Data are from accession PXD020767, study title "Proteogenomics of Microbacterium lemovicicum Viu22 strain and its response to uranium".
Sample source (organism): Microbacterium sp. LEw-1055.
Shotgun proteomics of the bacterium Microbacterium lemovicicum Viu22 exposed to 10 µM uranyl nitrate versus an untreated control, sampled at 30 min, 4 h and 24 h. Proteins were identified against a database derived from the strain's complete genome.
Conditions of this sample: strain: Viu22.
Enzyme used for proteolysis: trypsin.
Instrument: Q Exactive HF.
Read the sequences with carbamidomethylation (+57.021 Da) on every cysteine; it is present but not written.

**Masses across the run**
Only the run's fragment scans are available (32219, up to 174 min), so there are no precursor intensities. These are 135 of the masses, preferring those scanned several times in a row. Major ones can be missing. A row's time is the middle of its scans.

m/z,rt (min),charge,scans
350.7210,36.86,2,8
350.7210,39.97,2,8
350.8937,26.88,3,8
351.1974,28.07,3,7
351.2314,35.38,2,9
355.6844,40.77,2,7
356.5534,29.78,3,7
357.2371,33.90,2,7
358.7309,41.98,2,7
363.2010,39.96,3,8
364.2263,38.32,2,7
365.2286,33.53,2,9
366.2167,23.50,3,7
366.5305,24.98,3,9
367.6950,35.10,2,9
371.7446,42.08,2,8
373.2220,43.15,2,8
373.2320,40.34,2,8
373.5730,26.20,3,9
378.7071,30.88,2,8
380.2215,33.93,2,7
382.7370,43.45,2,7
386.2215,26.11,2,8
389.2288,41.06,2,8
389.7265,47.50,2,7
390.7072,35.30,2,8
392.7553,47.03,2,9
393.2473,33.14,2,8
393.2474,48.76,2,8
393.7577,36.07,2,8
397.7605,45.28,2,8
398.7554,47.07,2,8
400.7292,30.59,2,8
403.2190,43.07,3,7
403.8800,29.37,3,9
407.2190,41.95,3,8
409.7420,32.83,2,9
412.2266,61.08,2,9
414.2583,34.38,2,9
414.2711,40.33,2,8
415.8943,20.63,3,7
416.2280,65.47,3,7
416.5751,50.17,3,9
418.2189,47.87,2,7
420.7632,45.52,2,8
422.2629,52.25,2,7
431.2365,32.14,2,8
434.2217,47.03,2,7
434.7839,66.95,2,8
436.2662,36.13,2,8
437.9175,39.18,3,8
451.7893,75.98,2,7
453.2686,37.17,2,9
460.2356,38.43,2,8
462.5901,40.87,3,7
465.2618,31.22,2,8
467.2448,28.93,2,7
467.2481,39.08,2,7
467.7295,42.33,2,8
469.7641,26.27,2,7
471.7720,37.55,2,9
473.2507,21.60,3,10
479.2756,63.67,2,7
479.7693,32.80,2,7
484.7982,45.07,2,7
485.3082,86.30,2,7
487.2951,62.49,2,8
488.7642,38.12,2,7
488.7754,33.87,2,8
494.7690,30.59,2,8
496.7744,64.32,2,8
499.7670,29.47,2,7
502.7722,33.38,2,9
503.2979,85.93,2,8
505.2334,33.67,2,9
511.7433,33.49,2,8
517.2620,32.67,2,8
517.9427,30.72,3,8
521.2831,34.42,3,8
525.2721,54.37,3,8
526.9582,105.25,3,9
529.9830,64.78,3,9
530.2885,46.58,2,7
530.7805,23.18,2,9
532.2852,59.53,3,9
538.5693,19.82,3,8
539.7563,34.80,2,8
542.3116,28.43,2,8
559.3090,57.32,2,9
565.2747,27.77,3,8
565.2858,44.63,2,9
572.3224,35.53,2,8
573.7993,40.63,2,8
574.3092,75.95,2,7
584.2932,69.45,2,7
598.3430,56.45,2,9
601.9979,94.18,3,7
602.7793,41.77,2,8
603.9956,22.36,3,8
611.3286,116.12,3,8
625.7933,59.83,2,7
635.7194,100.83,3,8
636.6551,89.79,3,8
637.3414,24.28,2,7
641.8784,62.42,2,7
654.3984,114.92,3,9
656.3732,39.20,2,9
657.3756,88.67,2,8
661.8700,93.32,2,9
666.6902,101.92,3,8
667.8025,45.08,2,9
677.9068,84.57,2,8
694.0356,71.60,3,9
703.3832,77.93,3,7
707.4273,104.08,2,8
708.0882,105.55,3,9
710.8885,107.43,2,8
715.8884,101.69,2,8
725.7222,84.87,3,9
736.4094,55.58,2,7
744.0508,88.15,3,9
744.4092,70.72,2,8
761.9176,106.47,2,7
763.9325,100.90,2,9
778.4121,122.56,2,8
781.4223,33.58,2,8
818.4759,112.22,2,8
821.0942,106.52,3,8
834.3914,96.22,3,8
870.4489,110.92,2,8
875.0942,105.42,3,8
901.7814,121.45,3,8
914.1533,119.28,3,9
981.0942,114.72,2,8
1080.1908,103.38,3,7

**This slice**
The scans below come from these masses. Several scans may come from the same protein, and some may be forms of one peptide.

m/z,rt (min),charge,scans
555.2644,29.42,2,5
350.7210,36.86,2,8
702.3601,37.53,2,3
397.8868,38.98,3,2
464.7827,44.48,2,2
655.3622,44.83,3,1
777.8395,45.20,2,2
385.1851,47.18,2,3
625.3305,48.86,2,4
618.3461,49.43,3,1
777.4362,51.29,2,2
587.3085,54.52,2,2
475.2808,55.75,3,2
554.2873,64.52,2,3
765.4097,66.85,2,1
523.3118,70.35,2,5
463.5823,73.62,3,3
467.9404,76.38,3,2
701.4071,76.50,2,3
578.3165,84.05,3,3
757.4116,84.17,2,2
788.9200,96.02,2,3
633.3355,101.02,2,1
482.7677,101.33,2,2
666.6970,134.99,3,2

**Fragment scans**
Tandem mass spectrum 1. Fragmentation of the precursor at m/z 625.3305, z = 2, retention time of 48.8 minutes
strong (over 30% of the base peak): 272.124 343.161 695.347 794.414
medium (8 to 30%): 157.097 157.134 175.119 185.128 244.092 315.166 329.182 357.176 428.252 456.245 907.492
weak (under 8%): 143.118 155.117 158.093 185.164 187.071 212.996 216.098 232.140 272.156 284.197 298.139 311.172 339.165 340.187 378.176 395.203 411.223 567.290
What each peak is: 175.119 -> y1 +R, 232.140 -> y2 +G, 395.203 -> y3 +Y, 567.290 -> y5 +TA, 695.347 -> y7 +AG, 794.414 -> y8 +V, 907.492 -> y9 +I, 157.097 -> b2 +VG, 272.124 -> b3 +D, 343.161 -> b4 +A, 456.245 -> b5 +I, 158.093 -> y1-NH3, 378.176 -> y3-NH3, 315.166 -> a4, 428.252 -> a5, 157.134 -> internal AI-CO, 185.128 -> internal AI, 187.071 -> internal DA, 244.092 -> internal GDA, 284.197 -> internal AIV, 329.182 -> internal VAGT, 357.176 -> internal GDAI
Shortlist:
  VGDAIVAGTAYGR (very strong, 99%)
Protein: Translation initiation factor IF-2 (infB, A0A4Y3QHI4, Microbacterium testaceum)

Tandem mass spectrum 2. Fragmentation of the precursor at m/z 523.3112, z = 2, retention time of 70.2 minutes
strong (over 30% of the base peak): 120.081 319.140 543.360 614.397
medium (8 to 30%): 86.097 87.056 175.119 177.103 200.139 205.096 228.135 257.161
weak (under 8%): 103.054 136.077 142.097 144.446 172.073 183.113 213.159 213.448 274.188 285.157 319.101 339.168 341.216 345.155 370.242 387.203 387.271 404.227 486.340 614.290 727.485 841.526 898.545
What each peak is: 175.119 -> y1 +R, 274.188 -> y2 +V, 387.271 -> y3 +I, 486.340 -> y4 +V, 543.360 -> y5 +G, 614.397 -> y6 +A, 727.485 -> y7 +I, 841.526 -> y8 +N, 898.545 -> y9 +G, 205.096 -> b2 +FG, 319.140 -> b3 +N, 257.161 -> y2-NH3, 370.242 -> y3-NH3, 177.103 -> a2, 172.073 -> internal GN, 200.139 -> internal NI-CO, 213.159 -> internal VI, 228.135 -> internal NI, 285.157 -> internal GNI, 341.216 -> internal IAGV, 86.097 -> immonium L/I, 87.056 -> immonium N, 120.081 -> immonium F
Shortlist:
  FGNIAGVIVR (very strong, 99%)
Protein: Translation initiation factor IF-2 (infB, A0A4Y3QHI4, Microbacterium testaceum)

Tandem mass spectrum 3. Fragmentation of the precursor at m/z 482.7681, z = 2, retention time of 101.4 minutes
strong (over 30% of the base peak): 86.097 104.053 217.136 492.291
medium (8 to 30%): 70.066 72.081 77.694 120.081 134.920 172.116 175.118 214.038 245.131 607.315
What each peak is: 175.118 -> y1 +R, 492.291 -> y4 +GLF, 607.315 -> y5 +D, 245.131 -> b2 +ML, 217.136 -> a2, 86.097 -> immonium L/I, 104.053 -> immonium M, 120.081 -> immonium F
Shortlist:
  MLLDGLFR (very strong, 99%)

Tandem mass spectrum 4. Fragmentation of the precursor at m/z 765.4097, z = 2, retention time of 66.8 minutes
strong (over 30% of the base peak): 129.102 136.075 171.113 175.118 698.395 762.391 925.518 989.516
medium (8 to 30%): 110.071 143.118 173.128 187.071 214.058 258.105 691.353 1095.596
What each peak is: 175.118 -> y1 +R, 691.353 -> y6, 762.391 -> y7 +A, 989.516 -> y9 +NI, 171.113 -> b2 +LG, 698.395 -> y7-CH4SO, 925.518 -> y9-CH4SO, 143.118 -> a2, 258.105 -> internal GEA
Shortlist:
  LGEAGINIAGM[Oxidation]QIAR (strong, 90%)

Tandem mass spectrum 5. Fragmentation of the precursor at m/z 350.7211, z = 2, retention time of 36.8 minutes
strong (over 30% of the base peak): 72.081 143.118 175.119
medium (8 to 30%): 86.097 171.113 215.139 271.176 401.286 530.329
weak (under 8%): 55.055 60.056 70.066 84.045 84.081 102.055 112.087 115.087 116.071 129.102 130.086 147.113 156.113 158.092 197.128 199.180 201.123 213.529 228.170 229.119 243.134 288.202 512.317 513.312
What each peak is: -
Shortlist: not identified

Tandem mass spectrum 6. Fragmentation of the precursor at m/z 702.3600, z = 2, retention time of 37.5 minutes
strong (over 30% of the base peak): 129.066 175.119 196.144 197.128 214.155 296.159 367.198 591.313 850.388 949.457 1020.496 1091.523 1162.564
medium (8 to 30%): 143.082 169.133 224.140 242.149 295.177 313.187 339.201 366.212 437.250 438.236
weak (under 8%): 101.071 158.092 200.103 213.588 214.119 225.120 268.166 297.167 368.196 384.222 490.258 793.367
What each peak is: 175.119 -> y1 +R, 490.258 -> y4 +SVE, 591.313 -> y5 +T, 793.367 -> y7 +SD, 850.388 -> y8 +G, 949.457 -> y9 +V, 1020.496 -> y10 +A, 1091.523 -> y11 +A, 1162.564 -> y12 +A, 242.149 -> b2 +QI, 313.187 -> b3 +A, 384.222 -> b4 +A, 158.092 -> y1-NH3, 224.140 -> b2-H2O, 225.120 -> b2-NH3, 295.177 -> b3-H2O, 296.159 -> b3-NH3, 366.212 -> b4-H2O, 367.198 -> b4-NH3, 437.250 -> b5-H2O, 438.236 -> b5-NH3, 101.071 -> a1, 214.155 -> a2, 143.082 -> internal AA, 214.119 -> internal AAA
Shortlist:
  QIAAAVGSDTSVER (very strong, 99%)

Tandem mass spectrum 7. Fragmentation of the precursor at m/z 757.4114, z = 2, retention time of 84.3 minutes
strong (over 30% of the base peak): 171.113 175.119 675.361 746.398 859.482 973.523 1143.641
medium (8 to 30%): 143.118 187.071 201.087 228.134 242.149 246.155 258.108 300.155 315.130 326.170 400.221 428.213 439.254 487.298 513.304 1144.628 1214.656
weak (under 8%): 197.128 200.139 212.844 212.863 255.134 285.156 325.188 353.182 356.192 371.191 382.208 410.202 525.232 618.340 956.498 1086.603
Relative to scan 4, this peptide measures about 16.00 Da lighter. The peaks in common include scan 4's b2 and y1. Shifted by that mass: scan 4's y6 to 675.361, y7 to 746.398, y9 to 973.523.
What each peak is: 175.119 -> y1 +R, 246.155 -> y2 +A, 487.298 -> y4 +QI, 618.340 -> y5 +M, 675.361 -> y6 +G, 746.398 -> y7 +A, 859.482 -> y8 +I, 973.523 -> y9 +N, 1086.603 -> y10 +I, 1214.656 -> y12 +AG, 171.113 -> b2 +LG, 300.155 -> b3 +E, 371.191 -> b4 +A, 428.213 -> b5 +G, 956.498 -> y9-NH3, 353.182 -> b4-H2O, 410.202 -> b5-H2O, 143.118 -> a2, 400.221 -> a5, 187.071 -> internal GE, 200.139 -> internal IN-CO, 201.087 -> internal EA, 228.134 -> internal IN, 242.149 -> internal QI, 258.108 -> internal GEA, 285.156 -> internal GIN, 315.130 -> internal GEAG, 356.192 -> internal AGIN
Shortlist:
  LGEAGINIAGMQIAR (very strong, 99%)

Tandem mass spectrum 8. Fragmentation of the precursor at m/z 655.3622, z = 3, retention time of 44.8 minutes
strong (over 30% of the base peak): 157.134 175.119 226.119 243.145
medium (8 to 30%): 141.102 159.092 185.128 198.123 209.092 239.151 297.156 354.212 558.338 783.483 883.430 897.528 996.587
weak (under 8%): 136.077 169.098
What each peak is: 175.119 -> y1 +R, 558.338 -> y5, 783.483 -> y7 +KP, 897.528 -> y8 +N, 996.587 -> y9 +V, 185.128 -> b2 +LA, 157.134 -> a2, 141.102 -> internal AP-CO, 169.098 -> internal AP, 198.123 -> internal PQ-CO, 226.119 -> internal PQ, 243.145 -> internal NK, 297.156 -> internal APQ, 354.212 -> internal PQK, 159.092 -> immonium W
Shortlist:
  LAPQKDWEVNKPAQLAR (strong, 90%)

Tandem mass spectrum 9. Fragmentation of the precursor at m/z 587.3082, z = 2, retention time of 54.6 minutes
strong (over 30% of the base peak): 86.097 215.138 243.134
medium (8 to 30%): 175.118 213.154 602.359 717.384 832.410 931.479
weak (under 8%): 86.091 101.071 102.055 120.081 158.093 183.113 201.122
What each peak is: 175.118 -> y1 +R, 602.359 -> y5, 717.384 -> y6 +D, 832.410 -> y7 +D, 931.479 -> y8 +V, 243.134 -> b2 +IE, 158.093 -> y1-NH3, 215.138 -> a2, 86.097 -> immonium L/I, 101.071 -> immonium Q, 102.055 -> immonium E
Shortlist:
  IEVDDSVQLR (very strong, 99%)
Protein: Translation initiation factor IF-2 (infB, A0A4Y3QHI4, Microbacterium testaceum)

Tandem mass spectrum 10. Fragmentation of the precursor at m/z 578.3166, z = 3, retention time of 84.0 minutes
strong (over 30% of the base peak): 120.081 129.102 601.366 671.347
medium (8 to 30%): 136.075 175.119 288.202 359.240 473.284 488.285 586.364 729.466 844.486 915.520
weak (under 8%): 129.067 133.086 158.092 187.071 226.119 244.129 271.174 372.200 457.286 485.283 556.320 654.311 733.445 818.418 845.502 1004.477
What each peak is: 175.119 -> y1 +R, 288.202 -> y2 +L, 359.240 -> y3 +A, 488.285 -> y4 +E, 601.366 -> y5 +L, 729.466 -> y6 +K, 844.486 -> y7 +D, 915.520 -> y8 +A, 372.200 -> b4, 485.283 -> b5 +I, 556.320 -> b6 +A, 671.347 -> b7 +D, 818.418 -> b8 +F, 1004.477 -> b10 +AD, 158.092 -> y1-NH3, 271.174 -> y2-NH3, 654.311 -> b7-NH3, 457.286 -> a5, 129.067 -> internal GA, 187.071 -> internal AD, 244.129 -> internal DK, 120.081 -> immonium F
Shortlist:
  RGASIADFADKLEALR (very strong, 99%)
Protein: Translation initiation factor IF-2 (infB, A0A4Y3QHI4, Microbacterium testaceum)

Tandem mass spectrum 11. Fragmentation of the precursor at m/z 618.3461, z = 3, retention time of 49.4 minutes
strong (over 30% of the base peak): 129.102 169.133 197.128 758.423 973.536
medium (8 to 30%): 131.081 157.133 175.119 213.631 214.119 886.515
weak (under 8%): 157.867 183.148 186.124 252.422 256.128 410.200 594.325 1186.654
What each peak is: 175.119 -> y1 +R, 758.423 -> y7, 886.515 -> y8 +K, 973.536 -> y9 +S, 1186.654 -> y11 +NV, 256.128 -> b3 +SAP, 131.081 -> a2, 214.119 -> internal VGG
Shortlist:
  SAPVVGGVNVSKGNGEIIR (strong, 90%)
Protein: Translation initiation factor IF-2 (infB, A0A4Y3QHI4, Microbacterium testaceum)

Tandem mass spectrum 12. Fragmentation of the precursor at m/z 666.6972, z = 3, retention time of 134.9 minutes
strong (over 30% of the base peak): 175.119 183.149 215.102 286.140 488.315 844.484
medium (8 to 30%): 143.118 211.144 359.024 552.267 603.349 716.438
What each peak is: 175.119 -> y1 +R, 488.315 -> y4 +TLV, 603.349 -> y5 +D, 716.438 -> y6 +L, 844.484 -> y8 +GA, 215.102 -> b2 +VD, 286.140 -> b3 +A, 183.149 -> internal PI-CO, 211.144 -> internal PI
Shortlist:
  VDAVTPIEETVGALDTLVR (strong, 90%)

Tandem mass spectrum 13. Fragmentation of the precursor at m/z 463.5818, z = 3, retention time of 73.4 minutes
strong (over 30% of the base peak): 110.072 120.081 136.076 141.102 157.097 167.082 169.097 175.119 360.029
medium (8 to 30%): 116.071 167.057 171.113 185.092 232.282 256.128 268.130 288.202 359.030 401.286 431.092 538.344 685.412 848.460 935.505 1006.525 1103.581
What each peak is: -
Shortlist: unknown

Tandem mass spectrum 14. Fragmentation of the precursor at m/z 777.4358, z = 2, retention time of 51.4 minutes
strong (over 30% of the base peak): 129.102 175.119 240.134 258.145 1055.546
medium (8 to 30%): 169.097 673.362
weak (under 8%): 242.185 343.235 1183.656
What each peak is: 175.119 -> y1 +R, 673.362 -> y6, 1055.546 -> y10, 258.145 -> b3 +VSA, 169.097 -> b2-H2O, 240.134 -> b3-H2O, 242.185 -> internal LK
Shortlist:
  VSALKPAVDQALADR (strong, 90%)
Protein: Acetyl-coenzyme A synthetase (acsA, A0A4Y4B1X9, Microbacterium maritypicum)

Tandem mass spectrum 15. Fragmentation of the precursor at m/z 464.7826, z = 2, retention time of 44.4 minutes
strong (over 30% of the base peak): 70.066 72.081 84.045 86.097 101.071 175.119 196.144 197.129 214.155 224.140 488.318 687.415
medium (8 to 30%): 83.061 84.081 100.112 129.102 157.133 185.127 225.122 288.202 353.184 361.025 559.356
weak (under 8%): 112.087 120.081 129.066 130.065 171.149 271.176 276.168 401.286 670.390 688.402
What each peak is: 175.119 -> y1 +R, 288.202 -> y2 +I, 401.286 -> y3 +L, 488.318 -> y4 +S, 559.356 -> y5 +A, 687.415 -> y6 +Q, 271.176 -> y2-NH3, 670.390 -> y6-NH3, 224.140 -> b2-H2O, 225.122 -> b2-NH3, 353.184 -> b3-NH3, 101.071 -> a1, 214.155 -> a2, 84.045 -> immonium Q-NH3, 86.097 -> immonium L/I, 112.087 -> immonium R-NH3
Shortlist:
  QLQASLIR (very strong, 99%)
Protein: Histidine ammonia-lyase (hutH, A0A4Y3QIN2, Microbacterium testaceum)

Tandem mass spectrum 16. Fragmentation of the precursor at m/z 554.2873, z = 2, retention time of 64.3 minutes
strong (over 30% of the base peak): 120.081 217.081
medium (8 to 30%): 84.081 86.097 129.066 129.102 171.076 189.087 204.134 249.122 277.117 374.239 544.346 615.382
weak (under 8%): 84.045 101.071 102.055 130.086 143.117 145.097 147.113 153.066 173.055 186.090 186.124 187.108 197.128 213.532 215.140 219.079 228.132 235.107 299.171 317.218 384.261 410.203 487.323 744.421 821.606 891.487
What each peak is: 147.113 -> y1 +K, 204.134 -> y2 +G, 317.218 -> y3 +L, 374.239 -> y4 +G, 487.323 -> y5 +I, 544.346 -> y6 +G, 615.382 -> y7 +A, 744.421 -> y8 +E, 891.487 -> y9 +F, 217.081 -> b2 +TD, 129.102 -> y1-H2O, 130.086 -> y1-NH3, 186.124 -> y2-H2O, 187.108 -> y2-NH3, 189.087 -> a2, 101.071 -> internal AG-CO, 129.066 -> internal AG, 228.132 -> internal GIG, 249.122 -> internal FE-CO, 277.117 -> internal FE, 299.171 -> internal AGIG, 84.045 -> immonium E-H2O, 84.081 -> immonium K-NH3, 86.097 -> immonium L/I, 102.055 -> immonium E, 120.081 -> immonium F
Shortlist:
  TDFEAGIGLGK (very strong, 99%)
Protein: Translation initiation factor IF-2 (infB, A0A4Y3QHI4, Microbacterium testaceum)

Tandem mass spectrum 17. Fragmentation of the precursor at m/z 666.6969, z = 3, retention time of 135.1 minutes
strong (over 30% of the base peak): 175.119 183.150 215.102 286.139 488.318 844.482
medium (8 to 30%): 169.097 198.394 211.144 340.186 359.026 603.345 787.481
Same precursor as scan 12 and at about the same time. Shared peaks include scan 12's b2, b3, y1, y4, y5 and y8.
What each peak is: 175.119 -> y1 +R, 488.318 -> y4 +TLV, 603.345 -> y5 +D, 844.482 -> y8 +GAL, 215.102 -> b2 +VD, 286.139 -> b3 +A, 183.150 -> internal PI-CO, 211.144 -> internal PI, 340.186 -> internal PIE
Shortlist:
  VDAVTPIEETVGALDTLVR (strong, 90%)

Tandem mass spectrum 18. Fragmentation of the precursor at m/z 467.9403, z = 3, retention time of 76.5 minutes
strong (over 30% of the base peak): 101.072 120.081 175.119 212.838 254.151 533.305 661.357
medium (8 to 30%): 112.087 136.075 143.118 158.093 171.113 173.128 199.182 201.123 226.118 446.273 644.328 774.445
What each peak is: 175.119 -> y1 +R, 446.273 -> y4 +GTL, 533.305 -> y5 +S, 661.357 -> y6 +Q, 774.445 -> y7 +I, 158.093 -> y1-NH3, 644.328 -> y6-NH3, 226.118 -> b3-H2O, 143.118 -> internal VA-CO, 171.113 -> internal VA, 173.128 -> internal TV-CO, 201.123 -> internal TV, 101.072 -> immonium Q, 112.087 -> immonium R-NH3
Shortlist:
  GSVATVLIQSGTLR (strong, 90%)
Protein: Translation initiation factor IF-2 (infB, A0A4Y3QHI4, Microbacterium testaceum)

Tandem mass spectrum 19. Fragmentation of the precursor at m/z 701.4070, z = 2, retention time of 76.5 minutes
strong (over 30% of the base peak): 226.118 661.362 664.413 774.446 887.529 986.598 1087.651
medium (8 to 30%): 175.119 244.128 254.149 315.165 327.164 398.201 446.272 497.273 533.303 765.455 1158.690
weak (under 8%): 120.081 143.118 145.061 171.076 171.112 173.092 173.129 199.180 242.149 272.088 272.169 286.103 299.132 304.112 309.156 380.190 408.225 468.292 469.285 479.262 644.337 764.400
The same neutral mass as scan 18, at another charge and at about the same time. Shared peaks include that scan's y1, y4, y5, y6 and y7.
What each peak is: 175.119 -> y1 +R, 446.272 -> y4 +GTL, 533.303 -> y5 +S, 661.362 -> y6 +Q, 774.446 -> y7 +I, 887.529 -> y8 +L, 986.598 -> y9 +V, 1087.651 -> y10 +T, 1158.690 -> y11 +A, 145.061 -> b2 +GS, 244.128 -> b3 +V, 315.165 -> b4 +A, 644.337 -> y6-NH3, 226.118 -> b3-H2O, 398.201 -> b5-H2O, 497.273 -> b6-H2O, 143.118 -> internal VA-CO, 171.112 -> internal VA, 173.092 -> internal AT, 242.149 -> internal IQ
Shortlist:
  GSVATVLIQSGTLR (very strong, 99%)
Protein: Translation initiation factor IF-2 (infB, A0A4Y3QHI4, Microbacterium testaceum)

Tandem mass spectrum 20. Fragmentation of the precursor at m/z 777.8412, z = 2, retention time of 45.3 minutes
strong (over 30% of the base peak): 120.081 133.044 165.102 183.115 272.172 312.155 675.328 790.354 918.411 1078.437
What each peak is: 272.172 -> y2 +PR, 675.328 -> y6, 790.354 -> y7 +D, 918.411 -> y9 +GA, 1078.437 -> y10 +C, 183.115 -> b2-H2O, 312.155 -> b3-H2O, 120.081 -> immonium F, 133.044 -> immonium C(cam)
Shortlist:
  ISEFCGADAATCPR (strong, 90%)

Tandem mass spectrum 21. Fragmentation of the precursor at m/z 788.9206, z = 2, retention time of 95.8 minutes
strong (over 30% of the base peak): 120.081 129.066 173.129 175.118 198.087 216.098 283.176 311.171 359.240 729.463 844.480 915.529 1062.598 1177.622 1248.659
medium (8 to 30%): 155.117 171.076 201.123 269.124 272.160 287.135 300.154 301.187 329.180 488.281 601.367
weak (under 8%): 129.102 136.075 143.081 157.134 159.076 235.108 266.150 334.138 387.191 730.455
Against scan 10, the neutral mass is about 156.10 Da lighter. Shared peaks include scan 10's y1, y3, y4, y5, y6, y7 and y8. Shifted by that mass: scan 10's b4 to 216.098 (b3 here), b5 to 329.180 (b4 here).
What each peak is: 175.118 -> y1 +R, 359.240 -> y3 +AL, 488.281 -> y4 +E, 601.367 -> y5 +L, 729.463 -> y6 +K, 844.480 -> y7 +D, 915.529 -> y8 +A, 1062.598 -> y9 +F, 1177.622 -> y10 +D, 1248.659 -> y11 +A, 129.066 -> b2 +GA, 216.098 -> b3 +S, 329.180 -> b4 +I, 198.087 -> b3-H2O, 311.171 -> b4-H2O, 301.187 -> a4, 159.076 -> internal AS, 173.129 -> internal SI-CO, 201.123 -> internal SI, 272.160 -> internal ASI, 300.154 -> internal IAD, 334.138 -> internal ADF, 120.081 -> immonium F
Shortlist:
  GASIADFADKLEALR (very strong, 99%)
Protein: Translation initiation factor IF-2 (infB, A0A4Y3QHI4, Microbacterium testaceum)

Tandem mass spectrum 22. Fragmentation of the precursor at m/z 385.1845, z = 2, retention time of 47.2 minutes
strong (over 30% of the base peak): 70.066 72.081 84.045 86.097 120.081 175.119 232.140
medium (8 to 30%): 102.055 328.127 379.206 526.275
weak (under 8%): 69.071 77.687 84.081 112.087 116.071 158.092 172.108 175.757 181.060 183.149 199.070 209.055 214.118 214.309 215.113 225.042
What each peak is: -
Shortlist: unidentified

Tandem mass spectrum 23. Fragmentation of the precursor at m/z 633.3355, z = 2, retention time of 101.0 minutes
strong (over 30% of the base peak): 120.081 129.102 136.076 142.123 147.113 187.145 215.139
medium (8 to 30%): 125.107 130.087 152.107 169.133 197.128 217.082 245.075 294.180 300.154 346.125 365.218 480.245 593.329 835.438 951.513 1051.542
What each peak is: 147.113 -> y1 +K, 294.180 -> y2 +F, 365.218 -> y3 +A, 480.245 -> y4 +D, 593.329 -> y5 +L, 215.139 -> b2 +LT, 129.102 -> y1-H2O, 130.087 -> y1-NH3, 197.128 -> b2-H2O, 187.145 -> a2, 217.082 -> internal TD, 245.075 -> internal DE, 300.154 -> internal LDA, 346.125 -> internal TDE, 120.081 -> immonium F
Shortlist:
  LTTDELLDAFK (very strong, 99%)

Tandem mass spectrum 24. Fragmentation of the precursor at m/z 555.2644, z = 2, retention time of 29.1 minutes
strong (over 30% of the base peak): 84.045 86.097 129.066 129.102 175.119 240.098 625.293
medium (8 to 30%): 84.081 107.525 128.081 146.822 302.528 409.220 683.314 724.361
What each peak is: 175.119 -> y1 +R, 409.220 -> y3 +FS, 625.293 -> y5 +SE, 724.361 -> y6 +V, 240.098 -> b2-NH3, 84.045 -> immonium E-H2O
Shortlist:
  QQEVSEFSR (very strong, 99%)
Protein: Replicative DNA helicase (dnaB, A0A2T7W7P4, Microbacterium testaceum)

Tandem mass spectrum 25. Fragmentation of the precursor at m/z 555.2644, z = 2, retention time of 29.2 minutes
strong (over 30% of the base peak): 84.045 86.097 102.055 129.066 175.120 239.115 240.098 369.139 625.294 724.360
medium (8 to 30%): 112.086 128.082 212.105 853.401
The same precursor as scan 24 and at about the same time. Shared peaks include that scan's y1, y5 and y6.
What each peak is: 175.120 -> y1 +R, 625.294 -> y5, 724.360 -> y6 +V, 853.401 -> y7 +E, 239.115 -> b2-H2O, 240.098 -> b2-NH3, 369.139 -> b3-NH3, 84.045 -> immonium E-H2O, 102.055 -> immonium E, 112.086 -> immonium R-NH3
Shortlist:
  QQEVSEFSR (very strong, 99%)
Protein: Replicative DNA helicase (dnaB, A0A2T7W7P4, Microbacterium testaceum)

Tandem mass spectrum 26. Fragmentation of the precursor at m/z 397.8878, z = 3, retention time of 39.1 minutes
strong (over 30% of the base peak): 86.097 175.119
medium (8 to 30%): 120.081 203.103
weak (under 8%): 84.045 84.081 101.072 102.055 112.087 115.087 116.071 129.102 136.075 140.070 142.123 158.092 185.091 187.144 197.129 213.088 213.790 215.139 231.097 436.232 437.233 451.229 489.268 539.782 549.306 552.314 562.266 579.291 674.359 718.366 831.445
What each peak is: 175.119 -> y1 +R, 451.229 -> y3 +FE, 579.291 -> y4 +Q, 489.268 -> y7²⁺ +ELR, 539.782 -> y8²⁺ +T, 215.139 -> b2 +IT, 158.092 -> y1-NH3, 562.266 -> y4-NH3, 718.366 -> y5-NH3, 831.445 -> y6-NH3, 197.129 -> b2-H2O, 436.232 -> b7-NH3²⁺, 187.144 -> a2, 203.103 -> internal TE-CO, 213.088 -> internal TE-H2O, 231.097 -> internal TE, 84.045 -> immonium E-H2O, 86.097 -> immonium L/I, 101.072 -> immonium Q, 102.055 -> immonium E, 112.087 -> immonium R-NH3, 120.081 -> immonium F
Shortlist:
  ITELRQFER (very strong, 99%)

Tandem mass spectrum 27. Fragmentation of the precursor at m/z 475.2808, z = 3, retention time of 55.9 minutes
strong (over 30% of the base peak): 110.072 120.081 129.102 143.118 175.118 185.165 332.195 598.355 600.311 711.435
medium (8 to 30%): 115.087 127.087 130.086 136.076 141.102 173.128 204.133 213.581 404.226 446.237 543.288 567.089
What each peak is: 204.133 -> y2 +GK, 332.195 -> y4 +GA, 446.237 -> y5 +N, 543.288 -> y6 +P, 600.311 -> y7 +G, 598.355 -> b6, 711.435 -> b7 +I, 129.102 -> y1-H2O, 130.086 -> y1-NH3
Shortlist:
  KGELIGIIGPNGAGK (very strong, 99%)

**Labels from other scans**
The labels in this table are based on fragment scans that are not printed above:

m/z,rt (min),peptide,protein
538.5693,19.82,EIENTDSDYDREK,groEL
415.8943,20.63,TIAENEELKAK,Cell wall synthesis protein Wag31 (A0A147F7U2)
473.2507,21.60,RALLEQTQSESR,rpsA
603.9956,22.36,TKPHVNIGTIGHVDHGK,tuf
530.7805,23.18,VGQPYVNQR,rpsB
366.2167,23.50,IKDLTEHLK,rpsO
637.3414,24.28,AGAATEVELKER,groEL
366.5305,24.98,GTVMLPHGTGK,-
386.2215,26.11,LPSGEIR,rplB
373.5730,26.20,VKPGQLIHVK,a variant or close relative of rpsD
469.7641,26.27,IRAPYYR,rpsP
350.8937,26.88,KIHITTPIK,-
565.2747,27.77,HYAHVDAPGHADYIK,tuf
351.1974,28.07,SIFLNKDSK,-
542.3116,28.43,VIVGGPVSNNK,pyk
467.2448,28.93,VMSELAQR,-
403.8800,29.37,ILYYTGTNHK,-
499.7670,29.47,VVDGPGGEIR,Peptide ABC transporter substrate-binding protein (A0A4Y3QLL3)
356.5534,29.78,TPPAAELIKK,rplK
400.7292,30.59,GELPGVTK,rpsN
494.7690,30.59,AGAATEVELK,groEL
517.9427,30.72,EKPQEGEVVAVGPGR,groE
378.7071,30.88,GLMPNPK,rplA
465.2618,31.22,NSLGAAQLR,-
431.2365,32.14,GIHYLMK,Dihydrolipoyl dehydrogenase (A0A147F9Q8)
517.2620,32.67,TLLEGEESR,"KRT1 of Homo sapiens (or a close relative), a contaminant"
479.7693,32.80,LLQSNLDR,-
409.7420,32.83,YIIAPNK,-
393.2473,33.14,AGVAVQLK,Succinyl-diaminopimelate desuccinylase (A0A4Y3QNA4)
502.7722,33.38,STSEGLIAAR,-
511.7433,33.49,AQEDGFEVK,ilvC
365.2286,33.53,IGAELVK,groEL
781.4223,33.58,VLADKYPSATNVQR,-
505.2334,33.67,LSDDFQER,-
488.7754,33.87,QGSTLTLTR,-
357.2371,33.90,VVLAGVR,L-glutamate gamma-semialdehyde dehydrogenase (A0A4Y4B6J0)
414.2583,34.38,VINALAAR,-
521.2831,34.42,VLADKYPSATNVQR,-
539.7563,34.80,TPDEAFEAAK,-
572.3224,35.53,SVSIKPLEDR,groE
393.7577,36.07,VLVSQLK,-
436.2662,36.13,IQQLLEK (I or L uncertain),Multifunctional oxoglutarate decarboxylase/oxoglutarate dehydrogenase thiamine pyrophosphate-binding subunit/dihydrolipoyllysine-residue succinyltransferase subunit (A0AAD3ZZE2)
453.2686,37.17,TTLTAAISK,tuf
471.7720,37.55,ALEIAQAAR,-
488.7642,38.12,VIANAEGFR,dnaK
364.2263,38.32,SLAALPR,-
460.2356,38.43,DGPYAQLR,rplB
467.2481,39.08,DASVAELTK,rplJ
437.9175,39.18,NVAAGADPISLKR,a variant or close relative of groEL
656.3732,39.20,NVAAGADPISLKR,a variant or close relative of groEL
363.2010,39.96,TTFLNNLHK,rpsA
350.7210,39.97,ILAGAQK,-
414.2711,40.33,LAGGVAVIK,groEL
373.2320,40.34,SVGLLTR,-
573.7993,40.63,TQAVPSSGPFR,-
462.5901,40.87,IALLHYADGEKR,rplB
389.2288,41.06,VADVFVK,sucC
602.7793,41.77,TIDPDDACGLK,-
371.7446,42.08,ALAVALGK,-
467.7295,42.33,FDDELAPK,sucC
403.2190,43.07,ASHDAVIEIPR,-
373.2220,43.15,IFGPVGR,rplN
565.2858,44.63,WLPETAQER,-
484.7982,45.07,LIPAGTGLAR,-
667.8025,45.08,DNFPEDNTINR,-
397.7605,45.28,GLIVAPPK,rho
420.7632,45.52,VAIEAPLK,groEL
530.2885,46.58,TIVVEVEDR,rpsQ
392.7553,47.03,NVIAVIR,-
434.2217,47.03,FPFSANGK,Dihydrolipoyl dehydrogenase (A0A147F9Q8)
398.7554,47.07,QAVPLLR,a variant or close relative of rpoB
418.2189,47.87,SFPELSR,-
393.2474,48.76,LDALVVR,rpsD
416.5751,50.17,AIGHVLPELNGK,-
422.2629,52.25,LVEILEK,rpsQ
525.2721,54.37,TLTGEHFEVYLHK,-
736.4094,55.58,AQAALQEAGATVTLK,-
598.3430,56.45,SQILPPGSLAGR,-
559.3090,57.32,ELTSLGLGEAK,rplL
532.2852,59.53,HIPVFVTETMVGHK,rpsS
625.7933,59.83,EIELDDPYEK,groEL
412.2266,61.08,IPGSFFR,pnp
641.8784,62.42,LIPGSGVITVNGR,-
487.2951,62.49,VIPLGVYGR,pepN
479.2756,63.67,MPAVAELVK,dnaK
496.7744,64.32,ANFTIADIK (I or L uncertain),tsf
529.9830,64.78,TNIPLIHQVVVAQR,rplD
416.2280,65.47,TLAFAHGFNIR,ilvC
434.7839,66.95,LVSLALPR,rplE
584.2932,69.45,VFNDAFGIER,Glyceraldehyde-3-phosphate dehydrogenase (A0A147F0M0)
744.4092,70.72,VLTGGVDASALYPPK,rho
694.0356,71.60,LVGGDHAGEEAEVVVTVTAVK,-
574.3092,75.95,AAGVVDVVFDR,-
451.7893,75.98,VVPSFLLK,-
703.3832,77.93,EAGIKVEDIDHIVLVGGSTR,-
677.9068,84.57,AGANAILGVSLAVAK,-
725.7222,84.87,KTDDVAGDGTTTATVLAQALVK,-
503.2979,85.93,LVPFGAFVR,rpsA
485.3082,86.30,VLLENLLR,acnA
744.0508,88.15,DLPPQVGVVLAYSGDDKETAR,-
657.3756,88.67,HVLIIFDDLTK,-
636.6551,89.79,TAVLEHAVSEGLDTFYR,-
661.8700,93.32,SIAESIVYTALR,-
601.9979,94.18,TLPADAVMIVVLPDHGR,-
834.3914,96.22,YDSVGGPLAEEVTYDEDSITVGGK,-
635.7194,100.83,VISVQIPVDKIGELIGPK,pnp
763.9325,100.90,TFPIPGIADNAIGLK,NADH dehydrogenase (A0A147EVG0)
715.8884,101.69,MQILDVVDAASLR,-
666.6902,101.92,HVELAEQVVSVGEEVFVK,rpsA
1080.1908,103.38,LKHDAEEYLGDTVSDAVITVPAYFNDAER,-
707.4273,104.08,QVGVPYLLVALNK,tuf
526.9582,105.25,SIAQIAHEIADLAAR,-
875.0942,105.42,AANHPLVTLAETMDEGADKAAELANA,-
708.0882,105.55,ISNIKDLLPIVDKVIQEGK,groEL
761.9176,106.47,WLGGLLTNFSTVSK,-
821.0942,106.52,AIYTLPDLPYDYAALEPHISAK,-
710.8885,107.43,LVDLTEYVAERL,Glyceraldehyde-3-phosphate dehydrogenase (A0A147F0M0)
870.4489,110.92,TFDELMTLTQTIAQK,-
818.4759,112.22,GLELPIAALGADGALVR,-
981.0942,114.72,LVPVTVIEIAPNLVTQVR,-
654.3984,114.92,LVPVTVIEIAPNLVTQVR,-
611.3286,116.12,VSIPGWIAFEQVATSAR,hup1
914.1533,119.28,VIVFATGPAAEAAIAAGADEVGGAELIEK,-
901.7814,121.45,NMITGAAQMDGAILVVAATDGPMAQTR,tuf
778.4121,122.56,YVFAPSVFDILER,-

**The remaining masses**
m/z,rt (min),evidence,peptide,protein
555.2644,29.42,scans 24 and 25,QQEVSEFSR,dnaB
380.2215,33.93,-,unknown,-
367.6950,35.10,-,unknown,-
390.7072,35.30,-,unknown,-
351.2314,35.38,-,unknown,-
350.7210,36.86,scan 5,unknown,-
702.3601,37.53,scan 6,QIAAAVGSDTSVER,-
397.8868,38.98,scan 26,ITELRQFER,-
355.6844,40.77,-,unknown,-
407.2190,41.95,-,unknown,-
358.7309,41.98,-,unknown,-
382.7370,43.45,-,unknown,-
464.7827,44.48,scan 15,QLQASLIR,hutH
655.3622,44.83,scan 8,LAPQKDWEVNKPAQLAR,-
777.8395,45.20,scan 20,ISEFCGADAATCPR,-
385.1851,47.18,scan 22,unknown,-
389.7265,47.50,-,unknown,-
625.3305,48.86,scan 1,VGDAIVAGTAYGR,infB
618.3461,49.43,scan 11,SAPVVGGVNVSKGNGEIIR,infB
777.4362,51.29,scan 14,VSALKPAVDQALADR,acsA
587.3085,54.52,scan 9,IEVDDSVQLR,infB
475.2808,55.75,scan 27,KGELIGIIGPNGAGK,-
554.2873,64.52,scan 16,TDFEAGIGLGK,infB
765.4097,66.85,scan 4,LGEAGINIAGM[Oxidation]QIAR,-
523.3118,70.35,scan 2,FGNIAGVIVR,infB
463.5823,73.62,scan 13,unknown,-
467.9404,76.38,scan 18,GSVATVLIQSGTLR,infB
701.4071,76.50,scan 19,GSVATVLIQSGTLR,infB
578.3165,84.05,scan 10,RGASIADFADKLEALR,infB
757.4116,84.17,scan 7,LGEAGINIAGMQIAR,-
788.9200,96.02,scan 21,GASIADFADKLEALR,infB
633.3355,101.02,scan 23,LTTDELLDAFK,-
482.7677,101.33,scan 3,MLLDGLFR,-
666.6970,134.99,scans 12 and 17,VDAVTPIEETVGALDTLVR,-

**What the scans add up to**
- Scans 1, 2, 9, 10, 11, 16, 18, 19 and 21: 8 peptides of Translation initiation factor IF-2 (infB, A0A4Y3QHI4, Microbacterium testaceum). These scans cover residues 317-335, 338-353, 624-650, 757-766, 856-865 and 905-915 of its 936 residues.